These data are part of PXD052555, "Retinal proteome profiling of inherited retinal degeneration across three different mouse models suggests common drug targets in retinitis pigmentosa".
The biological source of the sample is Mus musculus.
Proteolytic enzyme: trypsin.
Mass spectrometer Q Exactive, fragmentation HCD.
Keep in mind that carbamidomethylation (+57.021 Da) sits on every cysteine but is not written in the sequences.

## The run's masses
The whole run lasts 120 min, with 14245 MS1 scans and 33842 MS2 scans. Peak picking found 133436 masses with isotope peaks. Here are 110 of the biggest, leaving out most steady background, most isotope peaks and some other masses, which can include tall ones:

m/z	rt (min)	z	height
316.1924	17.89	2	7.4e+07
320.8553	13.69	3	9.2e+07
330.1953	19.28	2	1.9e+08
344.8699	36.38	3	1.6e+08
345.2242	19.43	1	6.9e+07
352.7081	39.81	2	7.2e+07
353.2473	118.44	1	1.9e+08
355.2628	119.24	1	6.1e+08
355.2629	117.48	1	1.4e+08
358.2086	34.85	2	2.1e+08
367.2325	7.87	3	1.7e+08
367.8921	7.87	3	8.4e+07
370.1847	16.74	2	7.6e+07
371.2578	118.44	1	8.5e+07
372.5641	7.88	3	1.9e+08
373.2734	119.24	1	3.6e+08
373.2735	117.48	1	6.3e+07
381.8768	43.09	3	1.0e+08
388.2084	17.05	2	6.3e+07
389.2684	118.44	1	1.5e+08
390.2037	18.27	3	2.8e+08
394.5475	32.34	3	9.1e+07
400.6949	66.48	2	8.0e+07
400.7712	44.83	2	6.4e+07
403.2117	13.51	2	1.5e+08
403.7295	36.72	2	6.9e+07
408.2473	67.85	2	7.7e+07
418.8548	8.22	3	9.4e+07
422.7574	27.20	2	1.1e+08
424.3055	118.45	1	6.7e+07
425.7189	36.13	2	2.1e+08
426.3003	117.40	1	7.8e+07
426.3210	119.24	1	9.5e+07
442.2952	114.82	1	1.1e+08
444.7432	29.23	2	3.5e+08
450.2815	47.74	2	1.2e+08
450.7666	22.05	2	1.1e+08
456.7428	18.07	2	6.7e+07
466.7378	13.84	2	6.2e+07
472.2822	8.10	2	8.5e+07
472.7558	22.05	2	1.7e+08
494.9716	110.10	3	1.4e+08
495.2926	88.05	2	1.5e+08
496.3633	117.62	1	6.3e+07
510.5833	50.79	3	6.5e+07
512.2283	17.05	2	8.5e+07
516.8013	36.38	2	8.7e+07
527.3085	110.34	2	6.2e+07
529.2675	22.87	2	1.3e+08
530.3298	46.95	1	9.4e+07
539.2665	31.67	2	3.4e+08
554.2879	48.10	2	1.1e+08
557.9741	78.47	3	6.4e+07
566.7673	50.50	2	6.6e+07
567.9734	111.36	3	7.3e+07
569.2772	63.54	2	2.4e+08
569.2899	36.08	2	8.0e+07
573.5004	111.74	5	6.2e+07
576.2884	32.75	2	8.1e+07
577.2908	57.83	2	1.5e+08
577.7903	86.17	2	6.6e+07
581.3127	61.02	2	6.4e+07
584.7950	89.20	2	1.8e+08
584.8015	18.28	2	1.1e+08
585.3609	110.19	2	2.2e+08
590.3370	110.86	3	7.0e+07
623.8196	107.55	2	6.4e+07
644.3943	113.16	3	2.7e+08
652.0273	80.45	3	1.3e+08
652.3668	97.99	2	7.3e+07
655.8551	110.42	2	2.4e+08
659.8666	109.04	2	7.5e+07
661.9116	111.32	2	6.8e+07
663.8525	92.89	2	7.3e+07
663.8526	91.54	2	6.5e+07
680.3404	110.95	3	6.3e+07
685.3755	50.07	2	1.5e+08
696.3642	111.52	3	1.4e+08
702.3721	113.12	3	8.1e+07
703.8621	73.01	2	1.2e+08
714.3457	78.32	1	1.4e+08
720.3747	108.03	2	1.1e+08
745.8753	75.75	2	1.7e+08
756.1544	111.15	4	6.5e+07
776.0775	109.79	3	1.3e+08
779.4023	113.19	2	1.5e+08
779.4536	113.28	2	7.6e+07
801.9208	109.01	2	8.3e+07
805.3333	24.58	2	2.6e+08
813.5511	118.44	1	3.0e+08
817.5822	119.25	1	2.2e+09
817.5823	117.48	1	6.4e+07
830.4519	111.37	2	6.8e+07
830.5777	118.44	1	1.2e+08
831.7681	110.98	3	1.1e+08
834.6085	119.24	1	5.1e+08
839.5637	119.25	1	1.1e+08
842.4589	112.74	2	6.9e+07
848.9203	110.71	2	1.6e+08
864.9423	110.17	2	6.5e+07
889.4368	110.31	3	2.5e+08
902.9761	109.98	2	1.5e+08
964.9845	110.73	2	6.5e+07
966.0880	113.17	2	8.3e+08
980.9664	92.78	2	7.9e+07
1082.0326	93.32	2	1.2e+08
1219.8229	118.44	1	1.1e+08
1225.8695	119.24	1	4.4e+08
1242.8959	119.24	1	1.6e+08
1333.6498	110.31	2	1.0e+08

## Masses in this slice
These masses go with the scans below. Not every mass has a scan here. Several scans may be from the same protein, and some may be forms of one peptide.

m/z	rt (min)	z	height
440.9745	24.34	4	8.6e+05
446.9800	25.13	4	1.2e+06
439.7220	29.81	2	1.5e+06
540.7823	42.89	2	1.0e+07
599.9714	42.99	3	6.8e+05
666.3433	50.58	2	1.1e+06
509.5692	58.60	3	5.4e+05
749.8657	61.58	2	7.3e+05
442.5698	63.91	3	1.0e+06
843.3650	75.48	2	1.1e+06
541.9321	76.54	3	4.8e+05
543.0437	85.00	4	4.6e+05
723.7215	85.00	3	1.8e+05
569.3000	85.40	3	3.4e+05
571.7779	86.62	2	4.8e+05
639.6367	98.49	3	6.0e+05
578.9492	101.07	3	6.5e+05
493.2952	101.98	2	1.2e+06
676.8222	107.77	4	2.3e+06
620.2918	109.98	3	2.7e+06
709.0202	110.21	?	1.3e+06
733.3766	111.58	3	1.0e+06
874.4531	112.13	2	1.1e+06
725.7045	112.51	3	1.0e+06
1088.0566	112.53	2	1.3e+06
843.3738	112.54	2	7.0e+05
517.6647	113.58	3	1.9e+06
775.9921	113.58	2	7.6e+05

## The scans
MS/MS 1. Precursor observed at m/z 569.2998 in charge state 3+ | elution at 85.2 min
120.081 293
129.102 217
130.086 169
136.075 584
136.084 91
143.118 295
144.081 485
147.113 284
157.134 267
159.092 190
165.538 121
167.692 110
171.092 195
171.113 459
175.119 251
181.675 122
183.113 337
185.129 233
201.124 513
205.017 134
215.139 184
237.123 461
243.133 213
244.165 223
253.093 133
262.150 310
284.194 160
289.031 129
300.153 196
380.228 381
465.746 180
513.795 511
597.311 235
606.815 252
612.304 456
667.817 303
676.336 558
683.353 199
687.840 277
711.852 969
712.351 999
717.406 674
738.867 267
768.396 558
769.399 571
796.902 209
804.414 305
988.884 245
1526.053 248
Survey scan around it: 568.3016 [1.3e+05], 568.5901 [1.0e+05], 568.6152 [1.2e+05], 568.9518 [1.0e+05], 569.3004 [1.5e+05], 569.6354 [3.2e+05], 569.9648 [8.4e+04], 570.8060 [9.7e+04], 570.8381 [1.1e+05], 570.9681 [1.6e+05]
Fragment assignments: y1 +R (175.12); y2 +S (262.15); y6 2+ (380.23); y10 2+ (612.30); y11 2+ +Q (676.34); y12 2+ +A (711.85); y13 2+ +I (768.40); b2 +VA (171.11); b3 +I (284.19); y11-NH3 2+ (667.82); a2 (143.12); F immonium (120.08); y12 2+ isotope (712.35)
Leading candidate: VAIAQFSDDVRLESR
Confidence in the match: 99%

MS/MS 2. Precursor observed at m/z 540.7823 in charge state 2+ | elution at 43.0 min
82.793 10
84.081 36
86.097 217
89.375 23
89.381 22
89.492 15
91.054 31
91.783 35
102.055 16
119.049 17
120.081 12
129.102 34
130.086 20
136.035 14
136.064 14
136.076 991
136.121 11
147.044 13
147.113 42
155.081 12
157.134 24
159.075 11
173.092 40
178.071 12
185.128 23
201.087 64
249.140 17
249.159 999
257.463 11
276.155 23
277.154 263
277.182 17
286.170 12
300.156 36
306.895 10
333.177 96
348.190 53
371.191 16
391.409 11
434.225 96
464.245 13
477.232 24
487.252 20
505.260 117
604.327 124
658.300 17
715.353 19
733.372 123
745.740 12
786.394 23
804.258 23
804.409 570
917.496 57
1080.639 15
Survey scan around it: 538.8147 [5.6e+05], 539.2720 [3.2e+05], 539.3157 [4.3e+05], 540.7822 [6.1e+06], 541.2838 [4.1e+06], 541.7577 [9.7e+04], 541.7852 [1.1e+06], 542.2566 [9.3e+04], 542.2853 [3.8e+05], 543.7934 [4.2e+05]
Fragment assignments: y1 +K (147.11); y2 +E (276.16); y3 +G (333.18); y4 +T (434.23); y5 +A (505.26); y6 +V (604.33); y7 +E (733.37); y8 +A (804.41); y9 +L (917.50); b2 +YL (277.15); b3 +A (348.19); b4 +E (477.23); y1-H2O (129.10); y1-NH3 (130.09); y5-H2O (487.25); y7-H2O (715.35); y8-H2O (786.39); a2 (249.16); int AT-H2O (155.08); int LA-CO (157.13); int TG (159.08); int AT (173.09); int LA (185.13); int AE (201.09); int AEV (300.16); int AEVA (371.19); K-NH3 immonium (84.08); L/I immonium (86.10); E immonium (102.06); Y immonium (136.08)
Leading candidate: YLAEVATGEK
Confidence in the match: 99%

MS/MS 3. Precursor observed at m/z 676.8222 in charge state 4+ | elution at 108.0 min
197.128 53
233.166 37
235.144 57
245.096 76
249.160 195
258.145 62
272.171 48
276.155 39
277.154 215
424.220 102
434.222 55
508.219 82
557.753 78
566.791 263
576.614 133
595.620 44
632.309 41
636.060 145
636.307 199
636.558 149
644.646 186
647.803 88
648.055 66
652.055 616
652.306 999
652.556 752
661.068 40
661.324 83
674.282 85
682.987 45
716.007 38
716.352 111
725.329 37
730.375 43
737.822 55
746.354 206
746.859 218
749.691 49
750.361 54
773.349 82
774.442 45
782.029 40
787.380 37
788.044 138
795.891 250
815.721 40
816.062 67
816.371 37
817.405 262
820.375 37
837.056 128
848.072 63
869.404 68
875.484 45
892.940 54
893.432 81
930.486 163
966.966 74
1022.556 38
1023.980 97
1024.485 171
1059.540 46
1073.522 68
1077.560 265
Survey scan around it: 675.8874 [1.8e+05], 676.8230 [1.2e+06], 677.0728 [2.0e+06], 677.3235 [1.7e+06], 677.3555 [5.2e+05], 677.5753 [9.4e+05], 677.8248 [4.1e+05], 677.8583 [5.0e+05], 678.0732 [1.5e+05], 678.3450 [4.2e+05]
Fragment assignments: y2 +EK (276.16); y4 +SA (434.22); y9 2+ (566.79); y12 2+ +TEE (746.35); y13 2+ +V (795.89); y14 3+ +H (576.61); y15 2+ +G (892.94); y15 3+ (595.62); y16 3+ +F (644.65); y17 2+ +D (1023.98); y17 3+ (682.99); y18 2+ +V (1073.52); y18 3+ (716.01); y19 3+ +T (749.69); y22 4+ +PM[Oxidation]N (652.06); b2 +VP (197.13); b7 (773.35); b10 2+ +FGH (557.75); y2-H2O (258.15); y13-NH3 2+ (787.38); int PM[Oxidation]NTVD (674.28); y22 4+ isotope (652.31); y22 4+ 2nd isotope (652.56); y12 2+ isotope (746.86); y17 2+ isotope (1024.49)
Leading candidate: VPM[Oxidation]NTVDFGHVTEEWRDLQSAEK
Confidence in the match: 99%

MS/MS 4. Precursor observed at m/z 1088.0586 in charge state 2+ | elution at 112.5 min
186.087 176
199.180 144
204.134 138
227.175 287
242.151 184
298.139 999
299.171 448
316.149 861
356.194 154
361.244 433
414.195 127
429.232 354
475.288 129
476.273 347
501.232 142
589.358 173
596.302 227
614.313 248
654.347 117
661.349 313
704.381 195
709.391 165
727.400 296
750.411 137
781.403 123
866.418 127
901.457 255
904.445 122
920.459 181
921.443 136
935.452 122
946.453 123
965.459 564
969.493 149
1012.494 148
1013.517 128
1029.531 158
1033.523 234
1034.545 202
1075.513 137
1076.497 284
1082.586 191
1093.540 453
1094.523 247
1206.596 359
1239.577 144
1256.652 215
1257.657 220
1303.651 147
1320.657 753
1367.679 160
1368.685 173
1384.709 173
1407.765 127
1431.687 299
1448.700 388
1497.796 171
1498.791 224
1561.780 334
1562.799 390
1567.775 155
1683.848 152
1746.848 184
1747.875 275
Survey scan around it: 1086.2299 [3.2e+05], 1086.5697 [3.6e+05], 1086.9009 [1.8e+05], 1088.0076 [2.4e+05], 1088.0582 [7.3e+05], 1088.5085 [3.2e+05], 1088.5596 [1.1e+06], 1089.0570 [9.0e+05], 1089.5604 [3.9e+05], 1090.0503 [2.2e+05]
Fragment assignments: y3 +TIK (361.24); y4 +D (476.27); y5 +L (589.36); y6 +D (704.38); y8 +NM[Oxidation] (965.46); y9 +Q (1093.54); y10 +L (1206.60); y11 +N (1320.66); y12 +Q (1448.70); y13 +L (1561.78); y13 2+ (781.40); y15 +GQ (1746.85); b3 +DSI (316.15); b4 +L (429.23); b6 +GQ (614.31); b7 +L (727.40); b9 +QN (969.49); b10 +L (1082.59); y8-CH4SO (901.46); y9-H2O (1075.51); y9-NH3 (1076.50); y11-CH4SO (1256.65); y12-CH4SO (1384.71); y12-NH3 (1431.69); y13-CH4SO (1497.80); b3-H2O (298.14); b6-H2O (596.30); b7-H2O (709.39); int GQ (186.09); int IL-CO (199.18); int IL (227.18); int QL (242.15); int LGQ (299.17); int LQN (356.19); y11-CH4SO isotope (1257.66); y13-CH4SO isotope (1498.79)
Leading candidate: DSILGQLQNLQNM[Oxidation]DLDTIK
Confidence in the match: 90%

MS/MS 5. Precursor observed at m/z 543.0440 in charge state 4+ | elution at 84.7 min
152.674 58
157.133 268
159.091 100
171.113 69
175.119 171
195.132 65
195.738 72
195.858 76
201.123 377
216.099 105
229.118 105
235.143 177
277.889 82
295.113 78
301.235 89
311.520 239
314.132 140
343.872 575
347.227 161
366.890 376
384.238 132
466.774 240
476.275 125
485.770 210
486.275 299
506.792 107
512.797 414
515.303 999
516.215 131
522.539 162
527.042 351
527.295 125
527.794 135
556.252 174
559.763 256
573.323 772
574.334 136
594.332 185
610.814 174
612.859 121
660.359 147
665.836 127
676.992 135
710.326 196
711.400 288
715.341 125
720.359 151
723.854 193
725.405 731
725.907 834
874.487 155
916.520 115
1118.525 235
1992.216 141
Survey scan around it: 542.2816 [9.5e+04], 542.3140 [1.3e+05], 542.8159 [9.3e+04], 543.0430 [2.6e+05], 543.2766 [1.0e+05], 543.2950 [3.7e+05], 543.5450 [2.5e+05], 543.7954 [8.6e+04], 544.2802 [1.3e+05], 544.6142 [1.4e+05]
Fragment assignments: y3 +SLK (347.23); y4 +E (476.28); y5 +P (573.32); y6 +M[Oxidation] (720.36); b7 2+ (466.77); b7 3+ (311.52); b8 2+ +P (515.30); b8 3+ (343.87); b12 2+ (725.41); b8-NH3 2+ (506.79); a2 (235.14); precursor-CH4SO 4+ (527.04); int PES (314.13); precursor-CH4SO 4+ isotope (527.30); b12 2+ isotope (725.91)
Leading candidate: VYFRLPRPPPPEM[Oxidation]PESLK
Confidence in the match: 90%

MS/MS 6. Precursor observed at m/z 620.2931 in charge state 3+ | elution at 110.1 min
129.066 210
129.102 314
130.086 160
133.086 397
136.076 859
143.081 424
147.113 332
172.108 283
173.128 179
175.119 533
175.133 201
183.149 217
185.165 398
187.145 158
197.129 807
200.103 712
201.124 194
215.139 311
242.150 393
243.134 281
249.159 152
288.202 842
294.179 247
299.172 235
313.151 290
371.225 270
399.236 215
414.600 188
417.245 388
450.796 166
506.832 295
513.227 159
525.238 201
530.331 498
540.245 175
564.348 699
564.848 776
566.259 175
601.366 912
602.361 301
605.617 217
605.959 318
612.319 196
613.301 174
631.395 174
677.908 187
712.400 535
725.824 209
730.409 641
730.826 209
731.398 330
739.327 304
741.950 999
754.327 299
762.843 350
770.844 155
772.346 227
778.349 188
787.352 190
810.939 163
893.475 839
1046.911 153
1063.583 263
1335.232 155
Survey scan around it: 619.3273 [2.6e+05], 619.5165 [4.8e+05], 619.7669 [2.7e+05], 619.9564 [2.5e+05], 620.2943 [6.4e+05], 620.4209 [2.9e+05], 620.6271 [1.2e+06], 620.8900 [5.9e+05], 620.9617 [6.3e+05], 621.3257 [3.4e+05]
Fragment assignments: -
Leading candidate: none found

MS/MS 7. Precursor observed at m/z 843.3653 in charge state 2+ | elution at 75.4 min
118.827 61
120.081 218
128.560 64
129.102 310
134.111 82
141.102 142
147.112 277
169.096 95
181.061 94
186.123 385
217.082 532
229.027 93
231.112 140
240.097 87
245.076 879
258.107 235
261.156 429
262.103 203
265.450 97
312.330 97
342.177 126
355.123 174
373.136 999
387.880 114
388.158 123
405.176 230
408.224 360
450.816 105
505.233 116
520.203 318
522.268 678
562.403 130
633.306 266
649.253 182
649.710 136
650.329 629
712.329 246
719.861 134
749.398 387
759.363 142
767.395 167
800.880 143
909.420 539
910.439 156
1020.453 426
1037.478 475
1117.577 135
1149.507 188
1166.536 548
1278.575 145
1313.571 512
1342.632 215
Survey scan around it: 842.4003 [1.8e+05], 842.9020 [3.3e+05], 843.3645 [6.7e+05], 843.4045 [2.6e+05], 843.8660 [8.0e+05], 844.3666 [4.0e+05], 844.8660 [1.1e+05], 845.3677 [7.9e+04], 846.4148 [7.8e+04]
Fragment assignments: y1 +K (147.11); y2 +N (261.16); y3 +F (408.22); y4 +N (522.27); y5 +Q (650.33); y6 +V (749.40); y7 +C (909.42); y8 +Q (1037.48); y9 +E (1166.54); y10 +F (1313.57); b2 +DE (245.08); b3 +Q (373.14); b4 +F (520.20); b5 +E (649.25); y1-H2O (129.10); y4-NH3 (505.23); y5-NH3 (633.31); y8-NH3 (1020.45); y9-NH3 (1149.51); y11-H2O 2+ (712.33); b3-H2O (355.12); a2 (217.08); int EQ-H2O (240.10); int EQ (258.11); int VQN (342.18); int EQF (405.18); F immonium (120.08)
Leading candidate: DEQFEQCVQNFNK
Confidence in the match: 99%

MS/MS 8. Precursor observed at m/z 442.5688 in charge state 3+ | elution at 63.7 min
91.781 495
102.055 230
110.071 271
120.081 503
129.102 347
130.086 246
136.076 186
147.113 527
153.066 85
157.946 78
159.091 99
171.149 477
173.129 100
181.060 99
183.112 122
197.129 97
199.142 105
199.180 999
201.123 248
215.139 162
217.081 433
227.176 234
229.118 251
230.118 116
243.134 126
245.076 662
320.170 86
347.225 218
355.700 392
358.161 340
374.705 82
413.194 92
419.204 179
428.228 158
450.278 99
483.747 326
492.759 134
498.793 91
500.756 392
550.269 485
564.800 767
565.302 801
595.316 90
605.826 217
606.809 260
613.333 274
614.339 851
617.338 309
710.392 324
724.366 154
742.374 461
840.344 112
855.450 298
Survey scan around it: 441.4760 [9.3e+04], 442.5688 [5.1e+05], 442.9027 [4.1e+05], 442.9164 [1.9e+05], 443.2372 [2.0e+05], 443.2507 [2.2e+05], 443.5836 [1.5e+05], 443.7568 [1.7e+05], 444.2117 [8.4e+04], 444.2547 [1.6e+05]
Fragment assignments: y1 +K (147.11); y3 +SI (347.23); y5 +EH (613.33); y6 +E (742.37); y7 +I (855.45); y7 2+ (428.23); y8 2+ +E (492.76); y9 2+ +D (550.27); y10 2+ +L (606.81); b2 +IL (227.18); y1-H2O (129.10); y1-NH3 (130.09); y5-H2O (595.32); y6-H2O (724.37); y8-H2O 2+ (483.75); a2 (199.18); int LDE (358.16); E immonium (102.06); H immonium (110.07)
Leading candidate: ILDEIEEHSIK
Confidence in the match: 99%

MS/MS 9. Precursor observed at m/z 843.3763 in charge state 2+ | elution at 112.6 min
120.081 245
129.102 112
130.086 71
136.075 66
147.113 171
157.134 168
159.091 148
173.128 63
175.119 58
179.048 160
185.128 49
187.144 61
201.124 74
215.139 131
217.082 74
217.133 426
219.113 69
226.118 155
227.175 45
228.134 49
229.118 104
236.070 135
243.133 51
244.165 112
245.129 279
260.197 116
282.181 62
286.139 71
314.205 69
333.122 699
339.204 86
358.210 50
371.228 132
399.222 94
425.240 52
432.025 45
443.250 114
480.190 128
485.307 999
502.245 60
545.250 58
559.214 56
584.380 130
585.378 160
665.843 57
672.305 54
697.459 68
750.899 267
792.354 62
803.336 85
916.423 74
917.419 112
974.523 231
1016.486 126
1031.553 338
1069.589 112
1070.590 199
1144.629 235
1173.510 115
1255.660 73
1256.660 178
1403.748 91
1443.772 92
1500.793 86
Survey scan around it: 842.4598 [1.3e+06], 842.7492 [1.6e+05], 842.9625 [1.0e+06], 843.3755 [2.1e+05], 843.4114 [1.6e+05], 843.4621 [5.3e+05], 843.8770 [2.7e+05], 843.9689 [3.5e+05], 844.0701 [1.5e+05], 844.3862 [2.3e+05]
Fragment assignments: y1 +C (179.05); y2 +G (236.07); y3 +P (333.12); y4 +F (480.19); b2 +FA (219.11); F immonium (120.08)
Leading candidate: FAEPIGGFQCVFPGC
Confidence in the match: 85%
Alternatives: none of these (15%)
Probably co-isolated: ALPFWNEEIVPQIK (2+, m/z 842.46): y1 (147.11); b2 (185.13); y2 (260.20); b3 (282.18); y4 (485.31); y5 (584.38); y6 (697.46); y9 (1069.59); y10 (1255.66)

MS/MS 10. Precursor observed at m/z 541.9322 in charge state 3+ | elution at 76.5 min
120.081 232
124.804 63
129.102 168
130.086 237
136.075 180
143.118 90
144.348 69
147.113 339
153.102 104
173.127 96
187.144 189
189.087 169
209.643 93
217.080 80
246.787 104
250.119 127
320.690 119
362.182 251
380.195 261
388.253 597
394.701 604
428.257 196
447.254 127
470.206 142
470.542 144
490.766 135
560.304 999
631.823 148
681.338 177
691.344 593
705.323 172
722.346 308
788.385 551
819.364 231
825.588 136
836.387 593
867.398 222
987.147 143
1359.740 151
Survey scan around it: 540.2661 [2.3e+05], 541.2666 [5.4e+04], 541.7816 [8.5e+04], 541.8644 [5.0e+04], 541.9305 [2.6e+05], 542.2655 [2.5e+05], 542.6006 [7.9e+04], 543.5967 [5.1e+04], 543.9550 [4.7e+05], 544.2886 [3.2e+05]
Fragment assignments: y1 +K (147.11); y4 +AGL (388.25); y6 +GD (560.30); y7 +M (691.34); y8 2+ +P (394.70); b3 +ELH (380.20); b6 +LND (722.35); b7 +N (836.39); y1-H2O (129.10); y1-NH3 (130.09); b3-H2O (362.18); b6-NH3 (705.32); b7-NH3 (819.36)
Leading candidate: ELHLNDNPMGDAGLK
Confidence in the match: 99%

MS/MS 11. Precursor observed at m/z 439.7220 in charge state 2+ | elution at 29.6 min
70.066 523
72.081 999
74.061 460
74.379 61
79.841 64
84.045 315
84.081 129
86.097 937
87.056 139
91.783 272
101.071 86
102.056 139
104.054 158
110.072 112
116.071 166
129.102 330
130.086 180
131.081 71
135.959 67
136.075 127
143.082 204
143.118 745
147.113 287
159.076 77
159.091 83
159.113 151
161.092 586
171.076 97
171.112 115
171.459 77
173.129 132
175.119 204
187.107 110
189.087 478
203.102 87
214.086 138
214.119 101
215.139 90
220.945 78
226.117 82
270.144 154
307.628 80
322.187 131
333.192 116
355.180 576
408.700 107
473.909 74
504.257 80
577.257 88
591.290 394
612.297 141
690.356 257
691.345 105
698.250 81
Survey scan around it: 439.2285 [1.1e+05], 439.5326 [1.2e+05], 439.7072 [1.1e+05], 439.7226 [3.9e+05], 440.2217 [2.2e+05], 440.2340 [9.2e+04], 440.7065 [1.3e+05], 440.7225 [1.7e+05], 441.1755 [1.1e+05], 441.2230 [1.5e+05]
Fragment assignments: y1 +K (147.11); y2 +W (333.19); y4 +GN (504.26); y5 +S (591.29); y6 +V (690.36); b2 +TS (189.09); y1-H2O (129.10); y1-NH3 (130.09); b2-H2O (171.08); b3-H2O (270.14); a1 (74.06); a2 (161.09); V immonium (72.08); K-NH3 immonium (84.08); N immonium (87.06); W immonium (159.09)
Leading candidate: TSVSGNWK
Confidence in the match: 99%

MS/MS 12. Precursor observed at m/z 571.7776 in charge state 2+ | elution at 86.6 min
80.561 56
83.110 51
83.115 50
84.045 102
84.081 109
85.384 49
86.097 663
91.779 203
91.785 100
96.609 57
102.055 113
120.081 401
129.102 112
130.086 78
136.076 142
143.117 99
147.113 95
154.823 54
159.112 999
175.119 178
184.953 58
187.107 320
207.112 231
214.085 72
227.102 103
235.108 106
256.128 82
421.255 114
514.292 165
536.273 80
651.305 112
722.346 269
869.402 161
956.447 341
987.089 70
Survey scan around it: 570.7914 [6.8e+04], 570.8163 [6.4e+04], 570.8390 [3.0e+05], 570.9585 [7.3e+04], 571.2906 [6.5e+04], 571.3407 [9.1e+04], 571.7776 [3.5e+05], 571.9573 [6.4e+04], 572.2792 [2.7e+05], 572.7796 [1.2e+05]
Fragment assignments: y1 +R (175.12); y3 +FV (421.26); y5 +DD (651.31); y6 +A (722.35); y7 +F (869.40); y8 +S (956.45); b2 +SV (187.11); b3-H2O (256.13); a2 (159.11); int SF-CO (207.11); int SF (235.11); F immonium (120.08)
Leading candidate: SVSFADDFVR
Confidence in the match: 99%

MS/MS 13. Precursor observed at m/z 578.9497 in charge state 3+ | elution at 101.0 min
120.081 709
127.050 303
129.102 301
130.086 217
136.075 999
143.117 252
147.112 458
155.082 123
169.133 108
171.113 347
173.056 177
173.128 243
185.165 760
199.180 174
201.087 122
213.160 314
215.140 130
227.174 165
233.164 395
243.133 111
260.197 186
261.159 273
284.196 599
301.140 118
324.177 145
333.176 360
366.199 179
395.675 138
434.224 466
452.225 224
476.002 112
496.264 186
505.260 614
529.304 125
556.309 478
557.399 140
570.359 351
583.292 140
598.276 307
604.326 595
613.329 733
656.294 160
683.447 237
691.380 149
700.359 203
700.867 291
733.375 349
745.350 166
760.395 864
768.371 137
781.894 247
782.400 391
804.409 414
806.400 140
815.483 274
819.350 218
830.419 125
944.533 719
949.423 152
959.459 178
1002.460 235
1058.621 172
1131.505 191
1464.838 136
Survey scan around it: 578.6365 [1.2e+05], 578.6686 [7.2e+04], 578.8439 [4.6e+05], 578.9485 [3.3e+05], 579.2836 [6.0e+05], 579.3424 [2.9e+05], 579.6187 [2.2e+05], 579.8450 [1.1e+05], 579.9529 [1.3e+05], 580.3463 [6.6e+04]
Compared with scan 2, this peptide measures about 654.28 Da heavier. Shared peaks include scan 2's y1, y3, y4, y5, y6, y7 and y8. Shifted by that mass: scan 2's b3 to 1002.46 (b8 here), b4 to 1131.51 (b9 here).
Fragment assignments: y1 +K (147.11); y3 +GE (333.18); y4 +T (434.22); y5 +A (505.26); y6 +V (604.33); y7 +E (733.38); y8 +A (804.41); y12 2+ (700.36); y13 2+ +Y (781.89); b2 +GD (173.06); b8 (1002.46); b9 +E (1131.51); y1-H2O (129.10); y1-NH3 (130.09); Y immonium (136.08); y13 2+ isotope (782.40)
Leading candidate: GDYYRYLAEVATGEK
Confidence in the match: 99%

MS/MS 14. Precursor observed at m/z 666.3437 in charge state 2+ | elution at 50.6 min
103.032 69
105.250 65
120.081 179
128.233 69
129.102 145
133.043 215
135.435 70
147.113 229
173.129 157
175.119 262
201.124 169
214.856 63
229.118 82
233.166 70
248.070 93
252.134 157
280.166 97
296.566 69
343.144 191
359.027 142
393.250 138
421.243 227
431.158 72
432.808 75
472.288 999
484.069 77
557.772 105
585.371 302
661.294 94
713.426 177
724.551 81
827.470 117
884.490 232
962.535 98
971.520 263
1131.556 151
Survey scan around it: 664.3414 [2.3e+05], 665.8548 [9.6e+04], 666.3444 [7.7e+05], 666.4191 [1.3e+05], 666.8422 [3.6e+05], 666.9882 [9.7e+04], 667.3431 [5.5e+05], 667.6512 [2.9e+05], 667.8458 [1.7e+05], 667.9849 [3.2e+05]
Fragment assignments: y1 +R (175.12); y4 +PTV (472.29); y5 +L (585.37); y6 +Q (713.43); y7 +N (827.47); y8 +G (884.49); y9 +S (971.52); y10 +C (1131.56); b2 +IS (201.12); y10-NH3 2+ (557.77); b3-H2O (343.14); a2 (173.13); int SC (248.07); C(cam) immonium (133.04)
Leading candidate: ISCSGNQLPTVR
Confidence in the match: 99%

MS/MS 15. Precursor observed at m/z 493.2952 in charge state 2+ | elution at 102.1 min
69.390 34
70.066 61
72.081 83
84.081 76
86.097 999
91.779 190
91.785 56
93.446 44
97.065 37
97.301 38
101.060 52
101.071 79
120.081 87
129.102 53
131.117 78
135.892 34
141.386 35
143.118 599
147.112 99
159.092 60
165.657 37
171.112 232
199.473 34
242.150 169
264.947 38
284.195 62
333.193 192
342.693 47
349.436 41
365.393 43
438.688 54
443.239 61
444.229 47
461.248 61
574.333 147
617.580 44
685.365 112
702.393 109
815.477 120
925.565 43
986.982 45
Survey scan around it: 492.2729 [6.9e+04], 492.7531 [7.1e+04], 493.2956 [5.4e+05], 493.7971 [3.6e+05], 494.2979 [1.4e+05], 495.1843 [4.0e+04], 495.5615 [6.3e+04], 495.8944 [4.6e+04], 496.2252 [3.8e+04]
Fragment assignments: y1 +K (147.11); y2 +W (333.19); y3 +Q (461.25); y4 +L (574.33); y5 +Q (702.39); y6 +L (815.48); b2 +GL (171.11); b3 +L (284.20); y1-H2O (129.10); y3-H2O (443.24); y3-NH3 (444.23); y5-NH3 (685.37); a2 (143.12); int LQ (242.15); K-NH3 immonium (84.08); L/I immonium (86.10); Q immonium (101.07); W immonium (159.09)
Leading candidate: GLLQLQWK
Confidence in the match: 99%

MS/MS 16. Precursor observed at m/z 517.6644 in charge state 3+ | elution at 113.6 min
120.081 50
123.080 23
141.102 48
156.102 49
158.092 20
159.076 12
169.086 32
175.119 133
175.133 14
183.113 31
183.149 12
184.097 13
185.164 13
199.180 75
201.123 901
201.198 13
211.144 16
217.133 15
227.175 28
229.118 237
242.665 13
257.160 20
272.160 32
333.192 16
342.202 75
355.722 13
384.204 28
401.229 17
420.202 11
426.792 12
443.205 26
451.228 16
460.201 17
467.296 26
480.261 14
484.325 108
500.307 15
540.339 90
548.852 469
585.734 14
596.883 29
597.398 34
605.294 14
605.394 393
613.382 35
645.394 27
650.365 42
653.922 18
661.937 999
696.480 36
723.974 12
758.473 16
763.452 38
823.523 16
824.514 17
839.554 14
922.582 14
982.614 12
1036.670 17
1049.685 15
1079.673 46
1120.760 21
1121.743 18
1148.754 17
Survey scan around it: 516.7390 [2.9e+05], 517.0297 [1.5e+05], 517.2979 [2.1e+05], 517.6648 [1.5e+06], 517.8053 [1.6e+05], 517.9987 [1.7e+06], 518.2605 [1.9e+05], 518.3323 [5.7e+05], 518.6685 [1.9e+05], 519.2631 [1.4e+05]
Fragment assignments: y1 +R (175.12); y4 +PLV (484.33); y4 2+ (242.67); y6 +VI (696.48); y7 2+ +R (426.79); y9 2+ +PF (548.85); y10 2+ +L (605.39); y11 2+ +I (661.94); b2 +DI (229.12); b3 +I (342.20); y1-NH3 (158.09); y2-NH3 (257.16); y4-NH3 (467.30); y8-NH3 (982.61); y9-NH3 (1079.67); y9-NH3 2+ (540.34); y10-NH3 2+ (596.88); a2 (201.12); int LP-CO (183.15); int II-CO (199.18); int LP (211.14); int II (227.18); int PFR (401.23); int PFRVI (613.38); F immonium (120.08)
Leading candidate: DIILPFRVIPLVR
Confidence in the match: 99%

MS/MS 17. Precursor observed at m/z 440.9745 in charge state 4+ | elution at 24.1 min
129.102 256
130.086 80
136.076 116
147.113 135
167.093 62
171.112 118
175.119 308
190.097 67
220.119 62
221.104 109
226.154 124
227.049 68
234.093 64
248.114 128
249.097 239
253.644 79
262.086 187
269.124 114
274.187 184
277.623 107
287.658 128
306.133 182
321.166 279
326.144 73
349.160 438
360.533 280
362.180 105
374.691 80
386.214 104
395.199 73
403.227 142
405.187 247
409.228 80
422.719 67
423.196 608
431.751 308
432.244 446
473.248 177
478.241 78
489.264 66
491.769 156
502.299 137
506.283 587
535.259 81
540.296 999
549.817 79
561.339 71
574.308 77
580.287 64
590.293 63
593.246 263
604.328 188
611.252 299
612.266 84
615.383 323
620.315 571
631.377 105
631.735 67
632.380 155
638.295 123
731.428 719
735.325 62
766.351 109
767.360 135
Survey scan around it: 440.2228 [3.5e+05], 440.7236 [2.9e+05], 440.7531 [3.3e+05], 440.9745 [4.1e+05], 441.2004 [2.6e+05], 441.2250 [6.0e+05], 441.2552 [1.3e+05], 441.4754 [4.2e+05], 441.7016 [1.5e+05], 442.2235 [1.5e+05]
Fragment assignments: y1 +R (175.12); y3 +PH (409.23); y4 +P (506.28); y4 2+ (253.64); y6 +PK (731.43); y9 2+ +GGH (491.77); y10 2+ +P (540.30); y10 3+ (360.53); y12 2+ +GA (604.33); b4 (269.12); b6 +PG (423.20); b8 +MG (611.25); b6-H2O (405.19); b8-H2O (593.25); int PK (226.15); int PGGH (349.16); int PGGHPK (574.31)
Leading candidate: PGGGPGMGAPGGHPKPPHR
Confidence in the match: 99%

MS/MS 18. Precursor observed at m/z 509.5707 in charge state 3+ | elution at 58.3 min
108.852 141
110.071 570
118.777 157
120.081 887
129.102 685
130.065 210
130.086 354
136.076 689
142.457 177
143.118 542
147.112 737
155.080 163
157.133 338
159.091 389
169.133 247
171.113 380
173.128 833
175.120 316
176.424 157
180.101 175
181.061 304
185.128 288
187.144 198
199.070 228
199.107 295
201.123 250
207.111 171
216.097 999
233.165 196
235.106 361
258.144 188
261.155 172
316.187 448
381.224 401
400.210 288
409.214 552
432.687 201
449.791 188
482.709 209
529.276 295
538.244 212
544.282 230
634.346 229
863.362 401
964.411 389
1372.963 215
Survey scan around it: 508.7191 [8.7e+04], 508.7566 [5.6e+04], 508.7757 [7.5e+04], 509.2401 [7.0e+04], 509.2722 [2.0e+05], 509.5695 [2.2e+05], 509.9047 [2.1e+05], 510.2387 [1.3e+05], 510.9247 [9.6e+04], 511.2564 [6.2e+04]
Fragment assignments: -
Leading candidate: unassigned

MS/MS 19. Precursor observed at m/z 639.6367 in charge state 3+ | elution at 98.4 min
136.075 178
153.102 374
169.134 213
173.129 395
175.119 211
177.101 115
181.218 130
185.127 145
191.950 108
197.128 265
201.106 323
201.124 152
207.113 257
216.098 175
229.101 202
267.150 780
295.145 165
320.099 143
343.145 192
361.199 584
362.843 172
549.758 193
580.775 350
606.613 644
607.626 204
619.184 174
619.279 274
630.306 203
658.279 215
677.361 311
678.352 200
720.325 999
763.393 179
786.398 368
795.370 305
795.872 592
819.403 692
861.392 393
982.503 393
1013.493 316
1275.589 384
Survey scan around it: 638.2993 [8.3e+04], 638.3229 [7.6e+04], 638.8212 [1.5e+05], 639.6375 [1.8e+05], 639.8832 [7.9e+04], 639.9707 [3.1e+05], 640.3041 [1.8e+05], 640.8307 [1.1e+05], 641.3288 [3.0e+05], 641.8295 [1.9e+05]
Fragment assignments: y1 +R (175.12); y2 +W (361.20); y4 +EE (619.28); y5 +T (720.33); y6 +V (819.40); y8 +GH (1013.49); y9 2+ +F (580.78); y10 +D (1275.59); y13 2+ +NTV (795.37); y15 3+ +PM (606.61); b2 +VP (197.13); b10 2+ (549.76); a2 (169.13); int PMN (343.15)
Leading candidate: VPMNTVDFGHVTEEWR
Confidence in the match: 99%

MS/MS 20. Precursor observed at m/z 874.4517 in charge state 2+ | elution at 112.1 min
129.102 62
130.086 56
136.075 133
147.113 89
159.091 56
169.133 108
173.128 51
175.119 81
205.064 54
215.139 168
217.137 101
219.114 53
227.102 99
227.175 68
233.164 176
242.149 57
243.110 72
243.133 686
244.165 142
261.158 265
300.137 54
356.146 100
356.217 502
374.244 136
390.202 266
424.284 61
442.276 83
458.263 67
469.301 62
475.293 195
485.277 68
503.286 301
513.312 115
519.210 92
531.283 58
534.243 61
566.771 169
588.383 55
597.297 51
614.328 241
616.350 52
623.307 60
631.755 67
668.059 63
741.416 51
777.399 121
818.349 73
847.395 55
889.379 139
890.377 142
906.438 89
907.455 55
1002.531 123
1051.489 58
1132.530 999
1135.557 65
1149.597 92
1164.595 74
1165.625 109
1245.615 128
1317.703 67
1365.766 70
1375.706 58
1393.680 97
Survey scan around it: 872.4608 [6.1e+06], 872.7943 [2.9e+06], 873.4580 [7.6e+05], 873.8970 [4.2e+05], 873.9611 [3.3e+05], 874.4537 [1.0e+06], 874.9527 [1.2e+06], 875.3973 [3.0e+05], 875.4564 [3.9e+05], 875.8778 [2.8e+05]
Fragment assignments: y1 +K (147.11); y2 +P (244.17); y6 (614.33); y7 +Y (777.40); y8 +E (906.44); y10 +PE (1132.53); y10 2+ (566.77); y11 +L (1245.62); y11 2+ (623.31); b2 +LE (243.13); b3 +L (356.22); b4 +F (503.29); y1-H2O (129.10); y1-NH3 (130.09); b4-H2O (485.28); a2 (215.14); a4 (475.29); int PE (227.10); int LF-CO (233.16); int LF (261.16); int PMA (300.14); int PEE (356.15); int LFL (374.24); int ELF (390.20); int PEEY (519.21); Y immonium (136.08)
Leading candidate: LELFLPEEYPMAAPK
Confidence in the match: 99%

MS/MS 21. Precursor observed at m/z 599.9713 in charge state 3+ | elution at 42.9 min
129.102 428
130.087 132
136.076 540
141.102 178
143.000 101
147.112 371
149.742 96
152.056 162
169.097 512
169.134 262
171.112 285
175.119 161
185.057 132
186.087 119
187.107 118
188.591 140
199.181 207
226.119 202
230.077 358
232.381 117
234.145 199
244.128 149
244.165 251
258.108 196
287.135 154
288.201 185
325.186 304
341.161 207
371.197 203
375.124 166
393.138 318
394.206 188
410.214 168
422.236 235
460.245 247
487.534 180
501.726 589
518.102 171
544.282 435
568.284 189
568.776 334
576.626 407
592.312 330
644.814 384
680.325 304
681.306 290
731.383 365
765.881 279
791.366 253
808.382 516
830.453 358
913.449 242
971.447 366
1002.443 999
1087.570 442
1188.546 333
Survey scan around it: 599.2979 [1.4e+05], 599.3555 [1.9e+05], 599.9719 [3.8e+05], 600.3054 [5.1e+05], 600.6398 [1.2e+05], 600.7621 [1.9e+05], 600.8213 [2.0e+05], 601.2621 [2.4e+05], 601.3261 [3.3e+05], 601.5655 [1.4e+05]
Fragment assignments: y1 +K (147.11); y7 (681.31); y10 +PSH (1002.44); y10 2+ (501.73); y12 +SV (1188.55); y16 2+ (765.88); b2 +AP (169.10); b4 +VG (325.19); y1-H2O (129.10); y1-NH3 (130.09); y2-H2O (244.13); b5-H2O (394.21); a2 (141.10)
Leading candidate: APVGSVVSVPSHSSASSDK
Confidence in the match: 90%

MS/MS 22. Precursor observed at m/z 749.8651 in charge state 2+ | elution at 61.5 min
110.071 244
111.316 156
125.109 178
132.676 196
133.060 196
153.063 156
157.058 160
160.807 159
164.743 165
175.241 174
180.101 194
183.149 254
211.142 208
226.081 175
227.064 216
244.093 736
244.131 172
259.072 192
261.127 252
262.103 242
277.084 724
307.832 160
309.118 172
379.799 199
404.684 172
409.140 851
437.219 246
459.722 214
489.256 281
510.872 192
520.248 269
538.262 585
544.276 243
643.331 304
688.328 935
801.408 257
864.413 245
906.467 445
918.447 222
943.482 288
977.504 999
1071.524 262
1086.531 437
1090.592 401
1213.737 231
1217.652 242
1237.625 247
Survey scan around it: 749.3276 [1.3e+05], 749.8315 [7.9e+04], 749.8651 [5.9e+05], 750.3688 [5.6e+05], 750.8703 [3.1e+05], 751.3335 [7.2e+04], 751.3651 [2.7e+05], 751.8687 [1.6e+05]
Fragment assignments: y1 +N (133.06); y2 +E (262.10); y3 +M[Oxidation] (409.14); y8 (864.41); b4 (437.22); b5 +T (538.26); b9 (906.47); b10 +A (977.50); b10 2+ (489.26); b11 +I (1090.59); b12 +M[Oxidation] (1237.63); y2-H2O (244.09); y6-H2O (688.33); b5-H2O (520.25); int M[Oxidation]E-H2O (259.07); int IM[Oxidation] (261.13); int M[Oxidation]E (277.08); H immonium (110.07)
Leading candidate: IGEHTPSALAIM[Oxidation]EN
Confidence in the match: 99%

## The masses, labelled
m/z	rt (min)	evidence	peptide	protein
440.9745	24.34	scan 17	PGGGPGMGAPGGHPKPPHR	Sfpq
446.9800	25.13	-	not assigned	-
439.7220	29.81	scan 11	TSVSGNWK	Syn1
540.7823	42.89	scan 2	YLAEVATGEK	Ywhag
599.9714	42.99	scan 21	APVGSVVSVPSHSSASSDK	Agfg1
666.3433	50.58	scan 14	ISCSGNQLPTVR	Col6a3
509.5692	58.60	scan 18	not assigned	-
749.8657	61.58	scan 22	IGEHTPSALAIM[Oxidation]EN	Aldoa
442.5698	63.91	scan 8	ILDEIEEHSIK	Septin2
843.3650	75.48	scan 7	DEQFEQCVQNFNK	Bin1
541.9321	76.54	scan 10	ELHLNDNPMGDAGLK	Rnh1
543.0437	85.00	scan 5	VYFRLPRPPPPEM[Oxidation]PESLK	Slc25a3
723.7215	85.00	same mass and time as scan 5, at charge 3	VYFRLPRPPPPEM[Oxidation]PESLK	Slc25a3
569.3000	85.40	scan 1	VAIAQFSDDVRLESR	Col6a3
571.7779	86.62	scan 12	SVSFADDFVR	Serpinh1
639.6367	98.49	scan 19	VPMNTVDFGHVTEEWR	Syt1
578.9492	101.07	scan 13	GDYYRYLAEVATGEK	Ywhag
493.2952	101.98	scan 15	GLLQLQWK	Tomm70
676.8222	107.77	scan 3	VPM[Oxidation]NTVDFGHVTEEWRDLQSAEK	Syt1
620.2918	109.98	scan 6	not assigned	-
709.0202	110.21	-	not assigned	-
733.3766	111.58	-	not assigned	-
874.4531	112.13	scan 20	LELFLPEEYPMAAPK	Ube2n
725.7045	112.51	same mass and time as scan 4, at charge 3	DSILGQLQNLQNM[Oxidation]DLDTIK	Cplx4
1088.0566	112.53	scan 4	DSILGQLQNLQNM[Oxidation]DLDTIK	Cplx4
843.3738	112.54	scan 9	FAEPIGGFQCVFPGC	Ppme1
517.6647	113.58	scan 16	DIILPFRVIPLVR	Ap2m1
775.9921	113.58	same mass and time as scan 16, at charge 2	DIILPFRVIPLVR	Ap2m1

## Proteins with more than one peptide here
- Scans 1 and 14: 2 peptides of Collagen alpha-3(VI) chain (Col6a3, E9PWQ3). These scans cover residues 874-888 and 1872-1883 of its 3284 residues.
- Scans 2 and 13: 2 peptides of 14-3-3 protein gamma (Ywhag, P61982). These scans cover residues 128-142 of its 247 residues.
- Scans 3 and 19: 2 peptides of Synaptotagmin-1 (Syt1, P46096). These scans cover residues 245-267 of its 421 residues.